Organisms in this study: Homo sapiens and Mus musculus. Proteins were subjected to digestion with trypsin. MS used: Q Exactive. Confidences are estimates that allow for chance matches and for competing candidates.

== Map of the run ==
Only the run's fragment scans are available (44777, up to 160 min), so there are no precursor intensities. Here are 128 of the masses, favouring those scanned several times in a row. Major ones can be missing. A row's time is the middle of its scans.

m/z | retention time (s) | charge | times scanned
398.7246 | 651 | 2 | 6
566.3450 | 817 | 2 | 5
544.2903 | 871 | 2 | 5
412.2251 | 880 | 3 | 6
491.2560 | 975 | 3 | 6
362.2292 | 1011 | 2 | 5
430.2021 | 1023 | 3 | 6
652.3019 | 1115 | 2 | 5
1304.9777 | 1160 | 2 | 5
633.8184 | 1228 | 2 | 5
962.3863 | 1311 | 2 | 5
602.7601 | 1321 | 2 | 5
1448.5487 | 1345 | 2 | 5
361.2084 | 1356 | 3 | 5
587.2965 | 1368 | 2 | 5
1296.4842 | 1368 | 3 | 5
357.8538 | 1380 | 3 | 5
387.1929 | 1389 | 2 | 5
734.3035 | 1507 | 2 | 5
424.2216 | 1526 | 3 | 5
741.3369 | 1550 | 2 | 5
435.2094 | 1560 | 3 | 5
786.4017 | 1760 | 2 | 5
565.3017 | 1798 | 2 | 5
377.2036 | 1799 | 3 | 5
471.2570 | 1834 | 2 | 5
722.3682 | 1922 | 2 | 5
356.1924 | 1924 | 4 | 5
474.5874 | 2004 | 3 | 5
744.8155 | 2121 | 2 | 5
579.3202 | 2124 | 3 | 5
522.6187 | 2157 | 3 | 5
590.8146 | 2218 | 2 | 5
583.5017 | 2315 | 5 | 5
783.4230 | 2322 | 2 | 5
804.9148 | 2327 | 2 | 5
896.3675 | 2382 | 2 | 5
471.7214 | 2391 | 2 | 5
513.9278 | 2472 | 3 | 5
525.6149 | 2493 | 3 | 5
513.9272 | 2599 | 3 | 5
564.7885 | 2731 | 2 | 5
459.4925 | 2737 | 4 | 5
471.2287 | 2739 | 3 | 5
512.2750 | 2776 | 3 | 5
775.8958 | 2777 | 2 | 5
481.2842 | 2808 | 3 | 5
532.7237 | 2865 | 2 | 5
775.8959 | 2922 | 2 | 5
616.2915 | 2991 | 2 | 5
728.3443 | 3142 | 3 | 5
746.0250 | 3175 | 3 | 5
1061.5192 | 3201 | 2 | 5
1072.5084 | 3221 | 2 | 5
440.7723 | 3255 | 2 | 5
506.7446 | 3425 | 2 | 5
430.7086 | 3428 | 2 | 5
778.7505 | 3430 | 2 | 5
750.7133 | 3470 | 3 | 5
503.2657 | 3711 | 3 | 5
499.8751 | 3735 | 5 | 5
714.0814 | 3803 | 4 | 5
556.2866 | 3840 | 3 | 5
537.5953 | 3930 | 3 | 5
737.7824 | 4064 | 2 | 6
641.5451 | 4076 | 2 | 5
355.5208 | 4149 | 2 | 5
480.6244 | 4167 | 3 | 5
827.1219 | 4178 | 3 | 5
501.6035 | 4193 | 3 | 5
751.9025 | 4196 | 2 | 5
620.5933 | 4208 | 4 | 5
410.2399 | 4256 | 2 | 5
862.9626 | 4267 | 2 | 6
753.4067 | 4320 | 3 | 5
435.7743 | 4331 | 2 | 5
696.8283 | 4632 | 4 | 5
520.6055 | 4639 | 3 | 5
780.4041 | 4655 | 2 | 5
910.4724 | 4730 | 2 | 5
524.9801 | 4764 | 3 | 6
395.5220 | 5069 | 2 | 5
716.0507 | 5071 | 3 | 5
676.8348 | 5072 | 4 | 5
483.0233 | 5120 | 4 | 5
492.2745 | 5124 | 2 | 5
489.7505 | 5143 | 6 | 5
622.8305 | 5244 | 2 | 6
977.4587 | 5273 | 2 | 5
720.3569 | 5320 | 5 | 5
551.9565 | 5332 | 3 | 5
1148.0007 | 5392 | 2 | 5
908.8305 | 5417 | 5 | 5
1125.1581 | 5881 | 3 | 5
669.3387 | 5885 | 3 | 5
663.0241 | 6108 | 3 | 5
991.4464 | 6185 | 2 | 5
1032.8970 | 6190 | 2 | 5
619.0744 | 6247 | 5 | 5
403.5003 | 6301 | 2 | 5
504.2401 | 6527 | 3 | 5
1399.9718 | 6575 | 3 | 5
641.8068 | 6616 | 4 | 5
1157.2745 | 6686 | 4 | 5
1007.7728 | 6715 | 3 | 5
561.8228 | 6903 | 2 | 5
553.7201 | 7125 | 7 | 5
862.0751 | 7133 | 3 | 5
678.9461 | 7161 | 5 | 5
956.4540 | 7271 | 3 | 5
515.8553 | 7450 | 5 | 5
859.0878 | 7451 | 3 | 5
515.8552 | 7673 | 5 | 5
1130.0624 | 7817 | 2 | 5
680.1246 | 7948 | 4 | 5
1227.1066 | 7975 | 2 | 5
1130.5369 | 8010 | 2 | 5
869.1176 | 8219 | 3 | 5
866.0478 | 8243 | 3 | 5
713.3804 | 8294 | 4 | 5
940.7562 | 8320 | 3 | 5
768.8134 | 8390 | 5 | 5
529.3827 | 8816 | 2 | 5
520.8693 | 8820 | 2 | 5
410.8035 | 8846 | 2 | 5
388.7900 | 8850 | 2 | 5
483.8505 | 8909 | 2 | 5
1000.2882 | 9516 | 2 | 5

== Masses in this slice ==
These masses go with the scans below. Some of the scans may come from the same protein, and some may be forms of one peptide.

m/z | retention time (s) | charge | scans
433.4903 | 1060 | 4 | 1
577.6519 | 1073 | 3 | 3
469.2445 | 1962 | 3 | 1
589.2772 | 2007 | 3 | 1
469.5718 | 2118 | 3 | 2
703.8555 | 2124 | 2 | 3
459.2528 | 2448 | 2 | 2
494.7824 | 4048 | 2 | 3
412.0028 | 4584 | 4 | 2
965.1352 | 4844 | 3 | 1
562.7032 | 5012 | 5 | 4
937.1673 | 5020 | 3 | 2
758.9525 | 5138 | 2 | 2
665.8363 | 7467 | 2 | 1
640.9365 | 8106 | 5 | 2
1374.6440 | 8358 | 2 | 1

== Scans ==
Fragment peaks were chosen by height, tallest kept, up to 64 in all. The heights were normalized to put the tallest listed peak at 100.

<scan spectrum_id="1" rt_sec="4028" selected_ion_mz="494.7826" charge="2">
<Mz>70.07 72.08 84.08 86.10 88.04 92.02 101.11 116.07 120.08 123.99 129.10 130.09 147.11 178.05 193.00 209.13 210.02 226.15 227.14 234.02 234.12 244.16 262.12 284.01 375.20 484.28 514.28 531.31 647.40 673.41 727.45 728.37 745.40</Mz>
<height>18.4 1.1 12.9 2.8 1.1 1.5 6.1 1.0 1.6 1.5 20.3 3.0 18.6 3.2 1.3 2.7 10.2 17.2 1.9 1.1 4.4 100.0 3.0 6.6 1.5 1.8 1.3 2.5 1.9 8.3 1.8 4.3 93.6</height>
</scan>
Assigned peaks: 147.11 y1, 244.16 y2, 727.45 y6, 262.12 b2, 375.20 b3, 531.31 b4, 745.40 b6, 129.10 y1-H2O, 130.09 y1-NH3, 226.15 y2-H2O, 227.14 y2-NH3, 514.28 b4-NH3, 728.37 b6-NH3, 234.12 a2, 484.28 internal LRVD, 70.07 Imm-P, 72.08 Imm-V, 84.08 Imm-K-NH3, 86.10 Imm-L/I, 88.04 Imm-D, 101.11 Imm-K, 120.08 Imm-F
ID: NFLRVDPK (0.99)

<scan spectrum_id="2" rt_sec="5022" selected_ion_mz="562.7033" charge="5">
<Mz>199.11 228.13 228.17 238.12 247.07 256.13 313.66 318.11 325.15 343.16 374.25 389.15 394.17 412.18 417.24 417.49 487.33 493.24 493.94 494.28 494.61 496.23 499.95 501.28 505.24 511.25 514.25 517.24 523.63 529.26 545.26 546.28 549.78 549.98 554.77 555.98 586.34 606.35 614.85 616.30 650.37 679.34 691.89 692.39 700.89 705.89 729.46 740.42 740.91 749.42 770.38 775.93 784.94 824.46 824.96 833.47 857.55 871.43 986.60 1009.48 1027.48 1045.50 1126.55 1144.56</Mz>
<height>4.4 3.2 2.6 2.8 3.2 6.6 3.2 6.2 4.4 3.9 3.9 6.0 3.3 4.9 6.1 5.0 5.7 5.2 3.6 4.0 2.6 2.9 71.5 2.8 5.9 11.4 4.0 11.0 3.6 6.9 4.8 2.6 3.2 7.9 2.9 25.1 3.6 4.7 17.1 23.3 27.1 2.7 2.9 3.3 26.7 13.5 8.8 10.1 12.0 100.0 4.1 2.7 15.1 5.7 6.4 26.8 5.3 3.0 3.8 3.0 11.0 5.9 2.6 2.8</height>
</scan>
Assigned peaks: 374.25 y3, 487.33 y4, 729.46 y6, 857.55 y7, 986.60 y8, 586.34 y10(2+), 614.85 y11(2+), 650.37 y12(2+), 700.89 y13(2+), 749.42 y14(2+), 499.95 y14(3+), 784.94 y15(2+), 523.63 y15(3+), 833.47 y16(2+), 555.98 y16(3+), 228.17 b2, 770.38 b8, 871.43 b9, 1045.50 b11, 1144.56 b12, 691.89 y13-H2O(2+), 692.39 y13-NH3(2+), 740.42 y14-H2O(2+), 740.91 y14-NH3(2+), 775.93 y15-H2O(2+), 824.46 y16-H2O(2+), 824.96 y16-NH3(2+), 1027.48 b11-H2O, 514.25 b11-H2O(2+), 1126.55 b12-H2O, 199.11 internal PT, 238.12 internal PGT-H2O, 247.07 internal DM, 256.13 internal PGT, 318.11 internal DMA, 343.16 internal PGTS, 389.15 internal DMAA, 529.26 internal PGTSSV
ID: VKDMAAPGTSSVPAPTAGNAEKLEIAKR (0.99)

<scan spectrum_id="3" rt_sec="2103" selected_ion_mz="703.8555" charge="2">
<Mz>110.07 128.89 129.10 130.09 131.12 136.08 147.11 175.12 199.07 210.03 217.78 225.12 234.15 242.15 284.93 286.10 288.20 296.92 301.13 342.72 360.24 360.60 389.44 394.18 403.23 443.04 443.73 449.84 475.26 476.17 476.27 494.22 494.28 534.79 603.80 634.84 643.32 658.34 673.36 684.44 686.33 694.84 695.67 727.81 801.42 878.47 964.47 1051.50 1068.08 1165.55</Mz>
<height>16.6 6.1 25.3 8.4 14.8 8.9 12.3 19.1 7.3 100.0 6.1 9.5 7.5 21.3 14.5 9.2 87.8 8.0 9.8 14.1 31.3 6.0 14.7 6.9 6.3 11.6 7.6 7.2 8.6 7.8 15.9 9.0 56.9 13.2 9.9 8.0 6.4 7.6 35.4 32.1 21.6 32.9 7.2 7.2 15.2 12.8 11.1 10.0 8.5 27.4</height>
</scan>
Assigned peaks: 175.12 y1, 360.24 y3, 475.26 y4, 673.36 y6, 801.42 y7, 964.47 y8, 1051.50 y9, 1165.55 y10, 242.15 b2, 225.12 b2-NH3, 694.84 p-H2O(2+), 136.08 Imm-Y
ID: LQNSYQPTN(+0.98)KGR (0.98)

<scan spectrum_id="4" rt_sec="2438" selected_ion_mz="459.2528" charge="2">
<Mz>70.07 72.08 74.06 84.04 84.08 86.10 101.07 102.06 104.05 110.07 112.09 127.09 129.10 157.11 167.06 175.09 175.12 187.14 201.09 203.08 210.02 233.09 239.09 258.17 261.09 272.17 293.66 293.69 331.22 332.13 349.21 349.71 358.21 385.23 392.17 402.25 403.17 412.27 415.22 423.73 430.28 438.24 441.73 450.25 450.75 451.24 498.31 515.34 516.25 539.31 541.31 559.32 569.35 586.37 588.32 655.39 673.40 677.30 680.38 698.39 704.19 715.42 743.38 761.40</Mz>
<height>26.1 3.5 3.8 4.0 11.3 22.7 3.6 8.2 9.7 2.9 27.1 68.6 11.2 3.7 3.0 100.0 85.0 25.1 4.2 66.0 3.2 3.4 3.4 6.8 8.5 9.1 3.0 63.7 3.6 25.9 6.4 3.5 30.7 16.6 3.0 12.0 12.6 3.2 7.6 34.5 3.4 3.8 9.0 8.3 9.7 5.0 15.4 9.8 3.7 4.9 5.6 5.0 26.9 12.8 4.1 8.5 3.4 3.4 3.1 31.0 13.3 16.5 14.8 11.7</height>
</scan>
Assigned peaks: 175.12 y1, 331.22 y2, 402.25 y3, 515.34 y4, 258.17 y4(2+), 586.37 y5, 293.69 y5(2+), 715.42 y6, 358.21 y6(2+), 423.73 y7(2+), 203.08 b2, 332.13 b3, 403.17 b4, 743.38 b7, 157.11 y1-H2O, 385.23 y3-NH3, 498.31 y4-NH3, 569.35 y5-NH3, 698.39 y6-NH3, 349.21 y6-H2O(2+), 415.22 y7-NH3(2+), 175.09 a2, 450.25 p-H2O(2+), 201.09 internal EA, 233.09 internal ME-CO, 261.09 internal ME, 412.27 internal ALAR, 84.04 Imm-E-H2O, 86.10 Imm-L/I, 102.06 Imm-E, 104.05 Imm-M, 112.09 Imm-R-NH3
ID: AMEALARR (0.99)

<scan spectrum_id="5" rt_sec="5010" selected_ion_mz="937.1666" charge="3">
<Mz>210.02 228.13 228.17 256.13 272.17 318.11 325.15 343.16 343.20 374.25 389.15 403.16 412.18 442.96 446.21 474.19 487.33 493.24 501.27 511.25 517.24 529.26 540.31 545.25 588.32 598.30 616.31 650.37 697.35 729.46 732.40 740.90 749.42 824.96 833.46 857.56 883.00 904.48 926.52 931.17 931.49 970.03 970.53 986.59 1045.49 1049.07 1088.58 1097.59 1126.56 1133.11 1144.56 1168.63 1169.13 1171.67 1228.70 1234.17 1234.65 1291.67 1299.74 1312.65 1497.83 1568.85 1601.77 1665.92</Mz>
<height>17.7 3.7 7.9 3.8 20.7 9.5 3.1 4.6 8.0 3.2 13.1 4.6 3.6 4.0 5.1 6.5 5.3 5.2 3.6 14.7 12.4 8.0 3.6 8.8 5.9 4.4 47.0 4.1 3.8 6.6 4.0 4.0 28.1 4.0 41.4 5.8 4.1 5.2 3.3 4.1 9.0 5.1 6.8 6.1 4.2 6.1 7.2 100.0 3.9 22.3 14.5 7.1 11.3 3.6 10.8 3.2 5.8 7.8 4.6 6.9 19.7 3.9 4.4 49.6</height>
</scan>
The same neutral mass as scan 2, in a different charge state and at about the same time. Recurring here: scan 2's y3, y4, y6, y7, y8, y12(2+), y14(2+) and y16(2+).
Assigned peaks: 374.25 y3, 487.33 y4, 729.46 y6, 857.56 y7, 986.59 y8, 1171.67 y10, 1228.70 y11, 1299.74 y12, 650.37 y12(2+), 1497.83 y14, 749.42 y14(2+), 1665.92 y16, 833.46 y16(2+), 883.00 y17(2+), 926.52 y18(2+), 970.03 y19(2+), 1049.07 y21(2+), 1097.59 y22(2+), 1133.11 y23(2+), 1168.63 y24(2+), 1291.67 y26(2+), 228.17 b2, 343.20 b3, 616.31 b6, 1045.49 b11, 1144.56 b12, 1312.65 b14, 740.90 y14-NH3(2+), 824.96 y16-NH3(2+), 1088.58 y22-H2O(2+), 598.30 b6-H2O, 1126.56 b12-H2O, 588.32 a6, 931.17 p-H2O(3+), 931.49 p-NH3(3+), 256.13 internal PGT, 318.11 internal DMA, 343.16 internal PGTS, 389.15 internal DMAA, 446.21 internal KDMA, 529.26 internal PGTSSV, 970.53 y19(2+) M+1, 1169.13 y24(2+) M+1
ID: VKDMAAPGTSSVPAPTAGNAEKLEIAKR (0.99)

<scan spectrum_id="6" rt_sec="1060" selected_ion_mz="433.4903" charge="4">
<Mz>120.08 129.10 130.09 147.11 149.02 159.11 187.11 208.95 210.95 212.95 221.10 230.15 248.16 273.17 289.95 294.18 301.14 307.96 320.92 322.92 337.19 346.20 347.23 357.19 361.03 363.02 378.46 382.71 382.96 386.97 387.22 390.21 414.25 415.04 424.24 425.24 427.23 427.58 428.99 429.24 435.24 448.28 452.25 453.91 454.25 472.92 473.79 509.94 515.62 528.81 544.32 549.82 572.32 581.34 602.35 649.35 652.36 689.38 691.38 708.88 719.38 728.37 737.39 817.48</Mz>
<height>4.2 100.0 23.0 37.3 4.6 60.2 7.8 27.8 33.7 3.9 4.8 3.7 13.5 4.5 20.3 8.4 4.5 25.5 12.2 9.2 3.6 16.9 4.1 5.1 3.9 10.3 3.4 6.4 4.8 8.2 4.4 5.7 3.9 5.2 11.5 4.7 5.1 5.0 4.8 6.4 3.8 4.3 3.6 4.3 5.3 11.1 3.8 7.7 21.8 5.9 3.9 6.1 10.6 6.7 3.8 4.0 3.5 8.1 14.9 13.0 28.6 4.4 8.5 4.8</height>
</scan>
Assigned peaks: 147.11 y1, 248.16 y2, 347.23 y3, 448.28 y4, 273.17 y5(2+), 602.35 y6, 689.38 y7, 817.48 y8, 453.91 y14(3+), 708.88 y15(2+), 472.92 y15(3+), 515.62 y16(3+), 386.97 y16(4+), 187.11 b2, 429.24 b5, 129.10 y1-H2O, 130.09 y1-NH3, 230.15 y2-H2O, 528.81 y10-H2O(2+), 159.11 a2, 428.99 p-H2O(4+), 387.22 y16(4+) M+1, 454.25 y14(3+) M+1
ID: SVKGGGGNEKKSGPTVTK (0.99)

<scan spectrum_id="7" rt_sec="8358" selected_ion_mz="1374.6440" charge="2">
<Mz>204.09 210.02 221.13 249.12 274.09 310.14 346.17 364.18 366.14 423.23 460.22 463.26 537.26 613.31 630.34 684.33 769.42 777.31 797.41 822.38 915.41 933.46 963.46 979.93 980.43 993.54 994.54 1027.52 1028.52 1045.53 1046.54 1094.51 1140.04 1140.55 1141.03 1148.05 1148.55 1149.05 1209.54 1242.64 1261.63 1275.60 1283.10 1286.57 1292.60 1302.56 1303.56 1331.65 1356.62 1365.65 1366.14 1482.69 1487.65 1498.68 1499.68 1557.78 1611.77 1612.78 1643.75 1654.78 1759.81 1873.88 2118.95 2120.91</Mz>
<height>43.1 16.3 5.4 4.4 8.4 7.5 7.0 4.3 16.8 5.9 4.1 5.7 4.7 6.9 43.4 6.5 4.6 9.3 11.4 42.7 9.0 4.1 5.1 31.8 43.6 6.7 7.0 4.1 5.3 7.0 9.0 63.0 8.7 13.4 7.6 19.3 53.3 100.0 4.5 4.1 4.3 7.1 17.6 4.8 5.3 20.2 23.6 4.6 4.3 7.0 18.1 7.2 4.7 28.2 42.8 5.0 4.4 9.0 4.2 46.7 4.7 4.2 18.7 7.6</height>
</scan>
Assigned peaks: 630.34 y5, 963.46 y8, 1094.51 y9, 1209.54 y10, 1356.62 y11, 1487.65 y12, 1643.75 y13, 822.38 y13(2+), 915.41 y15(2+), 979.93 y16(2+), 364.18 b3, 463.26 b4, 1261.63 b11, 1654.78 b14, 2118.95 b18, 613.31 y5-NH3, 346.17 b3-H2O, 1365.65 p-H2O(2+), 1366.14 p-NH3(2+), 980.43 y16(2+) M+1
ID: VTYVVLDEADRMFDMGFEPQVMR (0.99)

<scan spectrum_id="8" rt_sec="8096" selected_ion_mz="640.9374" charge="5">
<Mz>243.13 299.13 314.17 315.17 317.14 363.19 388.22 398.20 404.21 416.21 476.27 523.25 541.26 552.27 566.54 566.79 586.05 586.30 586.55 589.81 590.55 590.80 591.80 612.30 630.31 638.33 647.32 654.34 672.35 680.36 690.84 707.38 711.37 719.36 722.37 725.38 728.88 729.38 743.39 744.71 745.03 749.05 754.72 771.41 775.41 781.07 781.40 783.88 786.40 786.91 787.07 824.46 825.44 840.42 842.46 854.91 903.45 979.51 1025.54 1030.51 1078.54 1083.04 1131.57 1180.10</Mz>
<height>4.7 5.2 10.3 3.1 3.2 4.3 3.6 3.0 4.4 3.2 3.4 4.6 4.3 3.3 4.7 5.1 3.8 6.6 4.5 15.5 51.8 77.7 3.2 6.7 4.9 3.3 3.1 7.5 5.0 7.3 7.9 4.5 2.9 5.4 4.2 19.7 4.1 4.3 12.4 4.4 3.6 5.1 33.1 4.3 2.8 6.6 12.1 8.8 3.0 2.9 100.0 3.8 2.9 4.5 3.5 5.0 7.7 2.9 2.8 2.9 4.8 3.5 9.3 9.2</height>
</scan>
Assigned peaks: 404.21 y4, 903.45 y8, 589.81 y10(2+), 647.32 y11(2+), 690.84 y12(2+), 783.88 y13(2+), 840.42 y14(2+), 1025.54 y17(2+), 1083.04 y18(2+), 722.37 y18(3+), 1131.57 y19(2+), 754.72 y19(3+), 1180.10 y20(2+), 787.07 y20(3+), 314.17 b3, 672.35 b7, 743.39 b8, 842.46 b9, 315.17 y3-H2O, 654.34 b7-H2O, 725.38 b8-H2O, 824.46 b9-H2O, 243.13 internal LE, 317.14 internal SGTA, 552.27 internal PPDLE, 680.36 internal PPDLEK
ID: ALELSGTAVPPDLEKLWSDFKDQQKAEGK (0.99)

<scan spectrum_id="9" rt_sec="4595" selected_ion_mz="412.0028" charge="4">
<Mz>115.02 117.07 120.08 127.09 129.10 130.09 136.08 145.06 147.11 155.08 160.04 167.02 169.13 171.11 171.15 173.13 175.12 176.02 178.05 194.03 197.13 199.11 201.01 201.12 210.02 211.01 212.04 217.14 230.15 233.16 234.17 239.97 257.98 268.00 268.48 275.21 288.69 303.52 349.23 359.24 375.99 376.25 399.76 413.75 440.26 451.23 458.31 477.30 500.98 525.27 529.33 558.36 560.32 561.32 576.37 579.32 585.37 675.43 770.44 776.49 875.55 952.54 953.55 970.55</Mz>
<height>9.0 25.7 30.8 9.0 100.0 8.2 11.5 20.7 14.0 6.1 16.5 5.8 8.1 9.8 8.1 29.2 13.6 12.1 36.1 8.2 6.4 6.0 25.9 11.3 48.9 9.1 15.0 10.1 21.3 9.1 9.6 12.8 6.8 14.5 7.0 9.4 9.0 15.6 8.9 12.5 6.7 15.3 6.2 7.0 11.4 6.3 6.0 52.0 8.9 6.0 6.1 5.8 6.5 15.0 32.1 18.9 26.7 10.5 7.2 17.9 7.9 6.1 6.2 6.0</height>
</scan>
Assigned peaks: 147.11 y1, 275.21 y2, 376.25 y3, 477.30 y4, 576.37 y5, 288.69 y5(2+), 675.43 y6, 776.49 y7, 875.55 y8, 500.98 y14(3+), 375.99 y14(4+), 145.06 b2, 770.44 b8, 970.55 b10, 129.10 y1-H2O, 130.09 y1-NH3, 230.15 y4-H2O(2+), 558.36 y5-H2O, 525.27 b6-H2O, 952.54 b10-H2O, 117.07 a2
ID: SGPTVTKVVTVVTTKK (0.99)

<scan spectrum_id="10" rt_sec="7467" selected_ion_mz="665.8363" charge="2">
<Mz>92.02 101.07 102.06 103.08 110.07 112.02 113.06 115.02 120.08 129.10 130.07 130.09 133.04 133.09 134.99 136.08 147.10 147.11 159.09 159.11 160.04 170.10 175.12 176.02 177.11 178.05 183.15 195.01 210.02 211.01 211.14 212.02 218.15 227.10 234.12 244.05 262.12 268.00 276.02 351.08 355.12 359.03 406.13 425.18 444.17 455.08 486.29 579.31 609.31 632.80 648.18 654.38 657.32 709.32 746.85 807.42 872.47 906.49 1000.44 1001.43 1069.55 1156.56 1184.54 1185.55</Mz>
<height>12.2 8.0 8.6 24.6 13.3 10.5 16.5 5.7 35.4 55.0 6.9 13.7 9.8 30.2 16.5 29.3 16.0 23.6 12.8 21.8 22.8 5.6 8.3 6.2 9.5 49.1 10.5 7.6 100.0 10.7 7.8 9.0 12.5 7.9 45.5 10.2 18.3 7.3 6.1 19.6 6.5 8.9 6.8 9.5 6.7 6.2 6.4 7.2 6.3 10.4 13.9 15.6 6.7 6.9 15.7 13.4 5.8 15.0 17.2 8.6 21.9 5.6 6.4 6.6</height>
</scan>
Assigned peaks: 147.11 y1, 218.15 y2, 579.31 y5, 807.42 y7, 906.49 y8, 1069.55 y9, 262.12 b2, 425.18 b3, 1000.44 b8, 1184.54 b10, 129.10 y1-H2O, 130.09 y1-NH3, 234.12 a2, 1156.56 a10, 657.32 p-NH3(2+), 102.06 Imm-E, 120.08 Imm-F, 136.08 Imm-Y, 1185.55 b10 M+1
ID: NFYVEVPELAK with a sodium ion in place of a proton (+21.982 Da) (unlocalised) (0.90)

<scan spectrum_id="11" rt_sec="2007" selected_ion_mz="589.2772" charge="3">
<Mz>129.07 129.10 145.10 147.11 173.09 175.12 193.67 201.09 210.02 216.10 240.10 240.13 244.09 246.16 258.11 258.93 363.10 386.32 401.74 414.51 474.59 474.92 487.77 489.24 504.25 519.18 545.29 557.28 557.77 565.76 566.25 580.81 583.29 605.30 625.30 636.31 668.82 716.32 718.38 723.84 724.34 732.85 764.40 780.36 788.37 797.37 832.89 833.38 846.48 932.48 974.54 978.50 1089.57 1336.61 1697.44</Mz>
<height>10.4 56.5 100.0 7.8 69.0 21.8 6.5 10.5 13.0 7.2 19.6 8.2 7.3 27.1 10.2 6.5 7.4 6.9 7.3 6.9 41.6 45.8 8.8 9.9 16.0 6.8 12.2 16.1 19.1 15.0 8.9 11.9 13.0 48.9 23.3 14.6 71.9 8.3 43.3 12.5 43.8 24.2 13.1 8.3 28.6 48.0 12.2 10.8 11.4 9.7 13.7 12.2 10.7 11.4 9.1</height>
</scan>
Assigned peaks: 175.12 y1, 504.25 y4, 605.30 y5, 718.38 y6, 846.48 y7, 974.54 y8, 487.77 y8(2+), 1089.57 y9, 545.29 y9(2+), 625.30 y10(2+), 1336.61 y11, 668.82 y11(2+), 732.85 y12(2+), 797.37 y13(2+), 832.89 y14(2+), 173.09 b2, 723.84 y12-H2O(2+), 724.34 y12-NH3(2+), 788.37 y13-H2O(2+), 145.10 a2, 201.09 internal AE, 216.10 internal QS, 240.10 internal EQ-H2O, 244.09 internal DQ, 258.11 internal EQ, 363.10 internal SC(+57.02)D
ID: TAEQSC(+57.02)DQKLTNTNR (0.99)

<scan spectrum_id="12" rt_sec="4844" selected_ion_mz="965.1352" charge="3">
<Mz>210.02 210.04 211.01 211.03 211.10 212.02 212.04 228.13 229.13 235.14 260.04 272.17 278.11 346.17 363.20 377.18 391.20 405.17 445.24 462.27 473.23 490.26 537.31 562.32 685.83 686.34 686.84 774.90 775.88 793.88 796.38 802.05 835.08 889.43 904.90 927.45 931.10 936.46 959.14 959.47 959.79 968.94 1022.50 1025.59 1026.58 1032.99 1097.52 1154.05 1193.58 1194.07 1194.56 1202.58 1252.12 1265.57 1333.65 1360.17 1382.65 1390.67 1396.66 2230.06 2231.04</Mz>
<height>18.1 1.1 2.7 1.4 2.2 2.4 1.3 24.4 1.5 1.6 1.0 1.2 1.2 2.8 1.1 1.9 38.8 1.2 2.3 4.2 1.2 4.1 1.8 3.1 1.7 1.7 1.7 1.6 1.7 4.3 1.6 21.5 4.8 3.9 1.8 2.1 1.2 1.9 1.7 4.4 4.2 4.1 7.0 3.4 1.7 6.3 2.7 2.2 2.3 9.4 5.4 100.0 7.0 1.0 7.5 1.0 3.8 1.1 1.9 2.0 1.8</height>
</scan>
Assigned peaks: 537.31 y4, 1022.50 y9, 1265.57 y11, 775.88 y13(2+), 904.90 y15(2+), 968.94 y16(2+), 1032.99 y17(2+), 1097.52 y18(2+), 1154.05 y19(2+), 1202.58 y20(2+), 1252.12 y21(2+), 835.08 y21(3+), 1333.65 y22(2+), 889.43 y22(3+), 1390.67 y23(2+), 228.13 b2, 391.20 b3, 490.26 b4, 936.46 b15(2+), 1360.17 b23(2+), 1193.58 y20-H2O(2+), 1194.07 y20-NH3(2+), 211.10 b2-NH3, 473.23 b4-NH3, 927.45 b15-H2O(2+), 363.20 a3, 462.27 a4, 959.14 p-H2O(3+), 959.47 p-NH3(3+)
ID: LNYVPLEKQEEERQDGGQNESFKR (0.90)

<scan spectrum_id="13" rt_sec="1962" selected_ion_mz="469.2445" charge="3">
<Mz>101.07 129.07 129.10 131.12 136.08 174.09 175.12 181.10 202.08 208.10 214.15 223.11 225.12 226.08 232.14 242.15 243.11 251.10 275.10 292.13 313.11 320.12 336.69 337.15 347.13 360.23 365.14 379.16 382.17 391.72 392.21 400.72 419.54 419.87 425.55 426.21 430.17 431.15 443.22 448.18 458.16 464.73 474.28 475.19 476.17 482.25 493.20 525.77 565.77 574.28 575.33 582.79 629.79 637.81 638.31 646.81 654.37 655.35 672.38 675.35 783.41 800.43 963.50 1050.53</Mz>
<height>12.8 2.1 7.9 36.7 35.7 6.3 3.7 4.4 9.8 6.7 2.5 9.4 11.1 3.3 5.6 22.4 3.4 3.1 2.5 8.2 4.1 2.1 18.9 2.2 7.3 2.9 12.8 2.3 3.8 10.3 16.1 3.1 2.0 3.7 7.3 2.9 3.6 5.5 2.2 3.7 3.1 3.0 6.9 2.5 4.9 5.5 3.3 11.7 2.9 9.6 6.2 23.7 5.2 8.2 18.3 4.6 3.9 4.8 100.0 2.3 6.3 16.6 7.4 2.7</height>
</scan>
Compared with scan 3, this peptide measures about 0.98 Da lighter. Recurring here: scan 3's b2, y1 and y3. Shifted by that mass: that scan's y4 to 474.28, y6 to 672.38, y7 to 800.43, y8 to 963.50, y9 to 1050.53.
Assigned peaks: 175.12 y1, 232.14 y2, 360.23 y3, 474.28 y4, 575.33 y5, 672.38 y6, 336.69 y6(2+), 800.43 y7, 400.72 y7(2+), 963.50 y8, 482.25 y8(2+), 1050.53 y9, 525.77 y9(2+), 582.79 y10(2+), 646.81 y11(2+), 242.15 b2, 443.22 b4, 654.37 y6-H2O, 655.35 y6-NH3, 783.41 y7-NH3, 391.72 y7-H2O(2+), 392.21 y7-NH3(2+), 574.28 y10-NH3(2+), 637.81 y11-H2O(2+), 638.31 y11-NH3(2+), 225.12 b2-NH3, 214.15 a2, 174.09 internal NS-CO, 202.08 internal NS, 223.11 internal SY-CO, 243.11 internal QN, 251.10 internal SY, 292.13 internal YQ, 347.13 internal NSY-H2O, 365.14 internal NSY, 379.16 internal SYQ, 493.20 internal QNSY, 101.07 Imm-Q, 136.08 Imm-Y
ID: LQNSYQPTNKGR (0.99)

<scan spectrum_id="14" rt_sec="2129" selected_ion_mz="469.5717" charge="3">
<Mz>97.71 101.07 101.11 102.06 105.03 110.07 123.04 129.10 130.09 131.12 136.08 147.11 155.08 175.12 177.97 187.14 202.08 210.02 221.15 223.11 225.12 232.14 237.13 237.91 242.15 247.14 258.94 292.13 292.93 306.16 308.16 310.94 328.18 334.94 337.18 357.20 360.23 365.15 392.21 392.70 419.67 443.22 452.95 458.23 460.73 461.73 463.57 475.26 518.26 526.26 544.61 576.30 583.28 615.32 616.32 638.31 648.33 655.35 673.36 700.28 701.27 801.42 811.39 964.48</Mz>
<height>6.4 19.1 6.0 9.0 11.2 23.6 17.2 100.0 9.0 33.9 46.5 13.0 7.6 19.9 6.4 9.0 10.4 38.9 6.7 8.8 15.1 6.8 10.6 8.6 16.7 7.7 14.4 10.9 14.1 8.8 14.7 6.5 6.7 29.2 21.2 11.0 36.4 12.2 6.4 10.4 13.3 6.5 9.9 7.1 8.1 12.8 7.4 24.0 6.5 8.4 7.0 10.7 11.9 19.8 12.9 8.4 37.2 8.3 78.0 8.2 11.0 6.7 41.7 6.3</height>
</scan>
The same neutral mass as scan 3, at another charge and at about the same time. Shared peaks include scan 3's b2, y1, y3, y4, y6, y7 and y8.
Assigned peaks: 175.12 y1, 232.14 y2, 360.23 y3, 475.26 y4, 576.30 y5, 673.36 y6, 337.18 y6(2+), 801.42 y7, 964.48 y8, 526.26 y9(2+), 583.28 y10(2+), 242.15 b2, 443.22 b4, 458.23 y4-NH3, 655.35 y6-H2O, 328.18 y6-H2O(2+), 392.21 y7-H2O(2+), 392.70 y7-NH3(2+), 638.31 y11-H2O(2+), 225.12 b2-NH3, 463.57 p-H2O(3+), 101.07 Imm-Q, 101.11 Imm-K, 136.08 Imm-Y
ID: LQNSYQPTN(+0.98)KGR (0.99)

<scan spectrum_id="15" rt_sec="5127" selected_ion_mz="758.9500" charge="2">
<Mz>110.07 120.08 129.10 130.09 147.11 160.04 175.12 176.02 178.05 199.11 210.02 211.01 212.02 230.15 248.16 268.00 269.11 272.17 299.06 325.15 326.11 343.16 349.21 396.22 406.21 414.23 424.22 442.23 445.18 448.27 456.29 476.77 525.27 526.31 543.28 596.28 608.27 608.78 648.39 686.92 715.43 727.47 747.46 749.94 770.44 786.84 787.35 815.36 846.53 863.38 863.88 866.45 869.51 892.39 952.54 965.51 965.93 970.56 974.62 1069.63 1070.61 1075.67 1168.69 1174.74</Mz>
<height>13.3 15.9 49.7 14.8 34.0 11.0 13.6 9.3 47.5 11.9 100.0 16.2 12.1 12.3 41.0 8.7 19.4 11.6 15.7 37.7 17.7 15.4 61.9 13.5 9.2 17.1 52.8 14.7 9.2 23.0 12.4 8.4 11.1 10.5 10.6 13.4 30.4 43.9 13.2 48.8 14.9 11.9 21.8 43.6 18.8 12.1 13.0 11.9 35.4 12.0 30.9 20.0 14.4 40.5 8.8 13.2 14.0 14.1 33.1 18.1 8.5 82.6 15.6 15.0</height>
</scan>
Relative to scan 9, this peptide measures about 128.10 Da lighter. Shared peaks include that scan's b8, b10 and y1. Shifted by that mass: that scan's y3 to 248.16 (y2 here), y4 to 349.21 (y3 here), y5 to 448.27 (y4 here), y7 to 648.39 (y6 here), y8 to 747.46 (y7 here).
Assigned peaks: 147.11 y1, 248.16 y2, 349.21 y3, 448.27 y4, 648.39 y6, 747.46 y7, 846.53 y8, 974.62 y9, 1075.67 y10, 1174.74 y11, 686.92 y13(2+), 715.43 y14(2+), 343.16 b4, 442.23 b5, 543.28 b6, 770.44 b8, 869.51 b9, 970.56 b10, 1069.63 b11, 1168.69 b12, 129.10 y1-H2O, 130.09 y1-NH3, 230.15 y2-H2O, 325.15 b4-H2O, 424.22 b5-H2O, 525.27 b6-H2O, 952.54 b10-H2O, 476.77 b10-H2O(2+), 526.31 b11-H2O(2+), 414.23 a5, 749.94 p-H2O(2+), 199.11 internal PT
ID: SGPTVTKVVTVVTTK (0.99)

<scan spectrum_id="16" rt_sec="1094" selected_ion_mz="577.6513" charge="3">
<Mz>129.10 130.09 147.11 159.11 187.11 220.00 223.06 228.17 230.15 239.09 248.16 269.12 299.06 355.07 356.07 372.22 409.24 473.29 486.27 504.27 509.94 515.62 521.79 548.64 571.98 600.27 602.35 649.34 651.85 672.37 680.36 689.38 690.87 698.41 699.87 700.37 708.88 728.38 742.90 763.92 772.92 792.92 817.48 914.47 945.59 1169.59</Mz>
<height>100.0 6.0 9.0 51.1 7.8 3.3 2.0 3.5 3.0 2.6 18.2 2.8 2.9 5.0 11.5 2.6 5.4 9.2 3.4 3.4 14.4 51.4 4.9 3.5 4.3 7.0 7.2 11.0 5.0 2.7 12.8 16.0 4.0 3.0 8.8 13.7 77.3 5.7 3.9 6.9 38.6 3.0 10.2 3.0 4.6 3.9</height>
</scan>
The same neutral mass as scan 6, in a different charge state. Recurring here: that scan's b2, y1, y2, y6, y7, y8, y15(2+) and y16(3+).
Assigned peaks: 147.11 y1, 248.16 y2, 602.35 y6, 689.38 y7, 817.48 y8, 409.24 y8(2+), 473.29 y9(2+), 651.85 y13(2+), 680.36 y14(2+), 708.88 y15(2+), 772.92 y16(2+), 515.62 y16(3+), 548.64 y17(3+), 187.11 b2, 372.22 b4, 486.27 b6, 914.47 b10, 521.79 b11(2+), 792.92 b17(2+), 129.10 y1-H2O, 130.09 y1-NH3, 230.15 y2-H2O, 699.87 y15-H2O(2+), 700.37 y15-NH3(2+), 763.92 y16-H2O(2+), 1169.59 b13-NH3, 159.11 a2, 228.17 internal VK
ID: SVKGGGGNEKKSGPTVTK (0.99)

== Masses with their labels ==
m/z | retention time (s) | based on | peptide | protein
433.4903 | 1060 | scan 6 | SVKGGGGNEKKSGPTVTK | DDX46
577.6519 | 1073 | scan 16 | SVKGGGGNEKKSGPTVTK | DDX46
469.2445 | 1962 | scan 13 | LQNSYQPTNKGR | DDX46
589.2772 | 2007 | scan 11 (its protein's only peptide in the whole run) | TAEQSC(+57.02)DQKLTNTNR | UHRF1 (rests on one peptide)
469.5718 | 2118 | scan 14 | LQNSYQPTN(+0.98)KGR | DDX46
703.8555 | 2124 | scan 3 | LQNSYQPTN(+0.98)KGR | DDX46
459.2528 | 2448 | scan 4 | AMEALARR | DDX46
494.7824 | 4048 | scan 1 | NFLRVDPK | SREK1IP1
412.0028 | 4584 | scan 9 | SGPTVTKVVTVVTTKK | DDX46
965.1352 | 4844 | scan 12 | LNYVPLEKQEEERQDGGQNESFKR | DDX46
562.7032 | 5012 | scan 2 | VKDMAAPGTSSVPAPTAGNAEKLEIAKR | DDX46
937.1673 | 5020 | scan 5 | VKDMAAPGTSSVPAPTAGNAEKLEIAKR | DDX46
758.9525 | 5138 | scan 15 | SGPTVTKVVTVVTTK | DDX46
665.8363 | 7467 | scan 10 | NFYVEVPELAK plus a sodium ion in place of a proton (+21.982 Da), site not determined | DDX46
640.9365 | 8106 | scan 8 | ALELSGTAVPPDLEKLWSDFKDQQKAEGK | DDX46
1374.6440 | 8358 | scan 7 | VTYVVLDEADRMFDMGFEPQVMR | DDX46

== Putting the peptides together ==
- Scans 2, 3, 4, 5, 6, 7, 8, 9, 10, 12, 13, 14, 15 and 16: 10 peptides of Probable ATP-dependent RNA helicase DDX46 (DDX46, Q7L014, Homo sapiens). These scans cover residues 246-272, 334-344, 523-545, 566-573, 737-765, 827-854, 908-931 and 1016-1027 of its 1031 residues.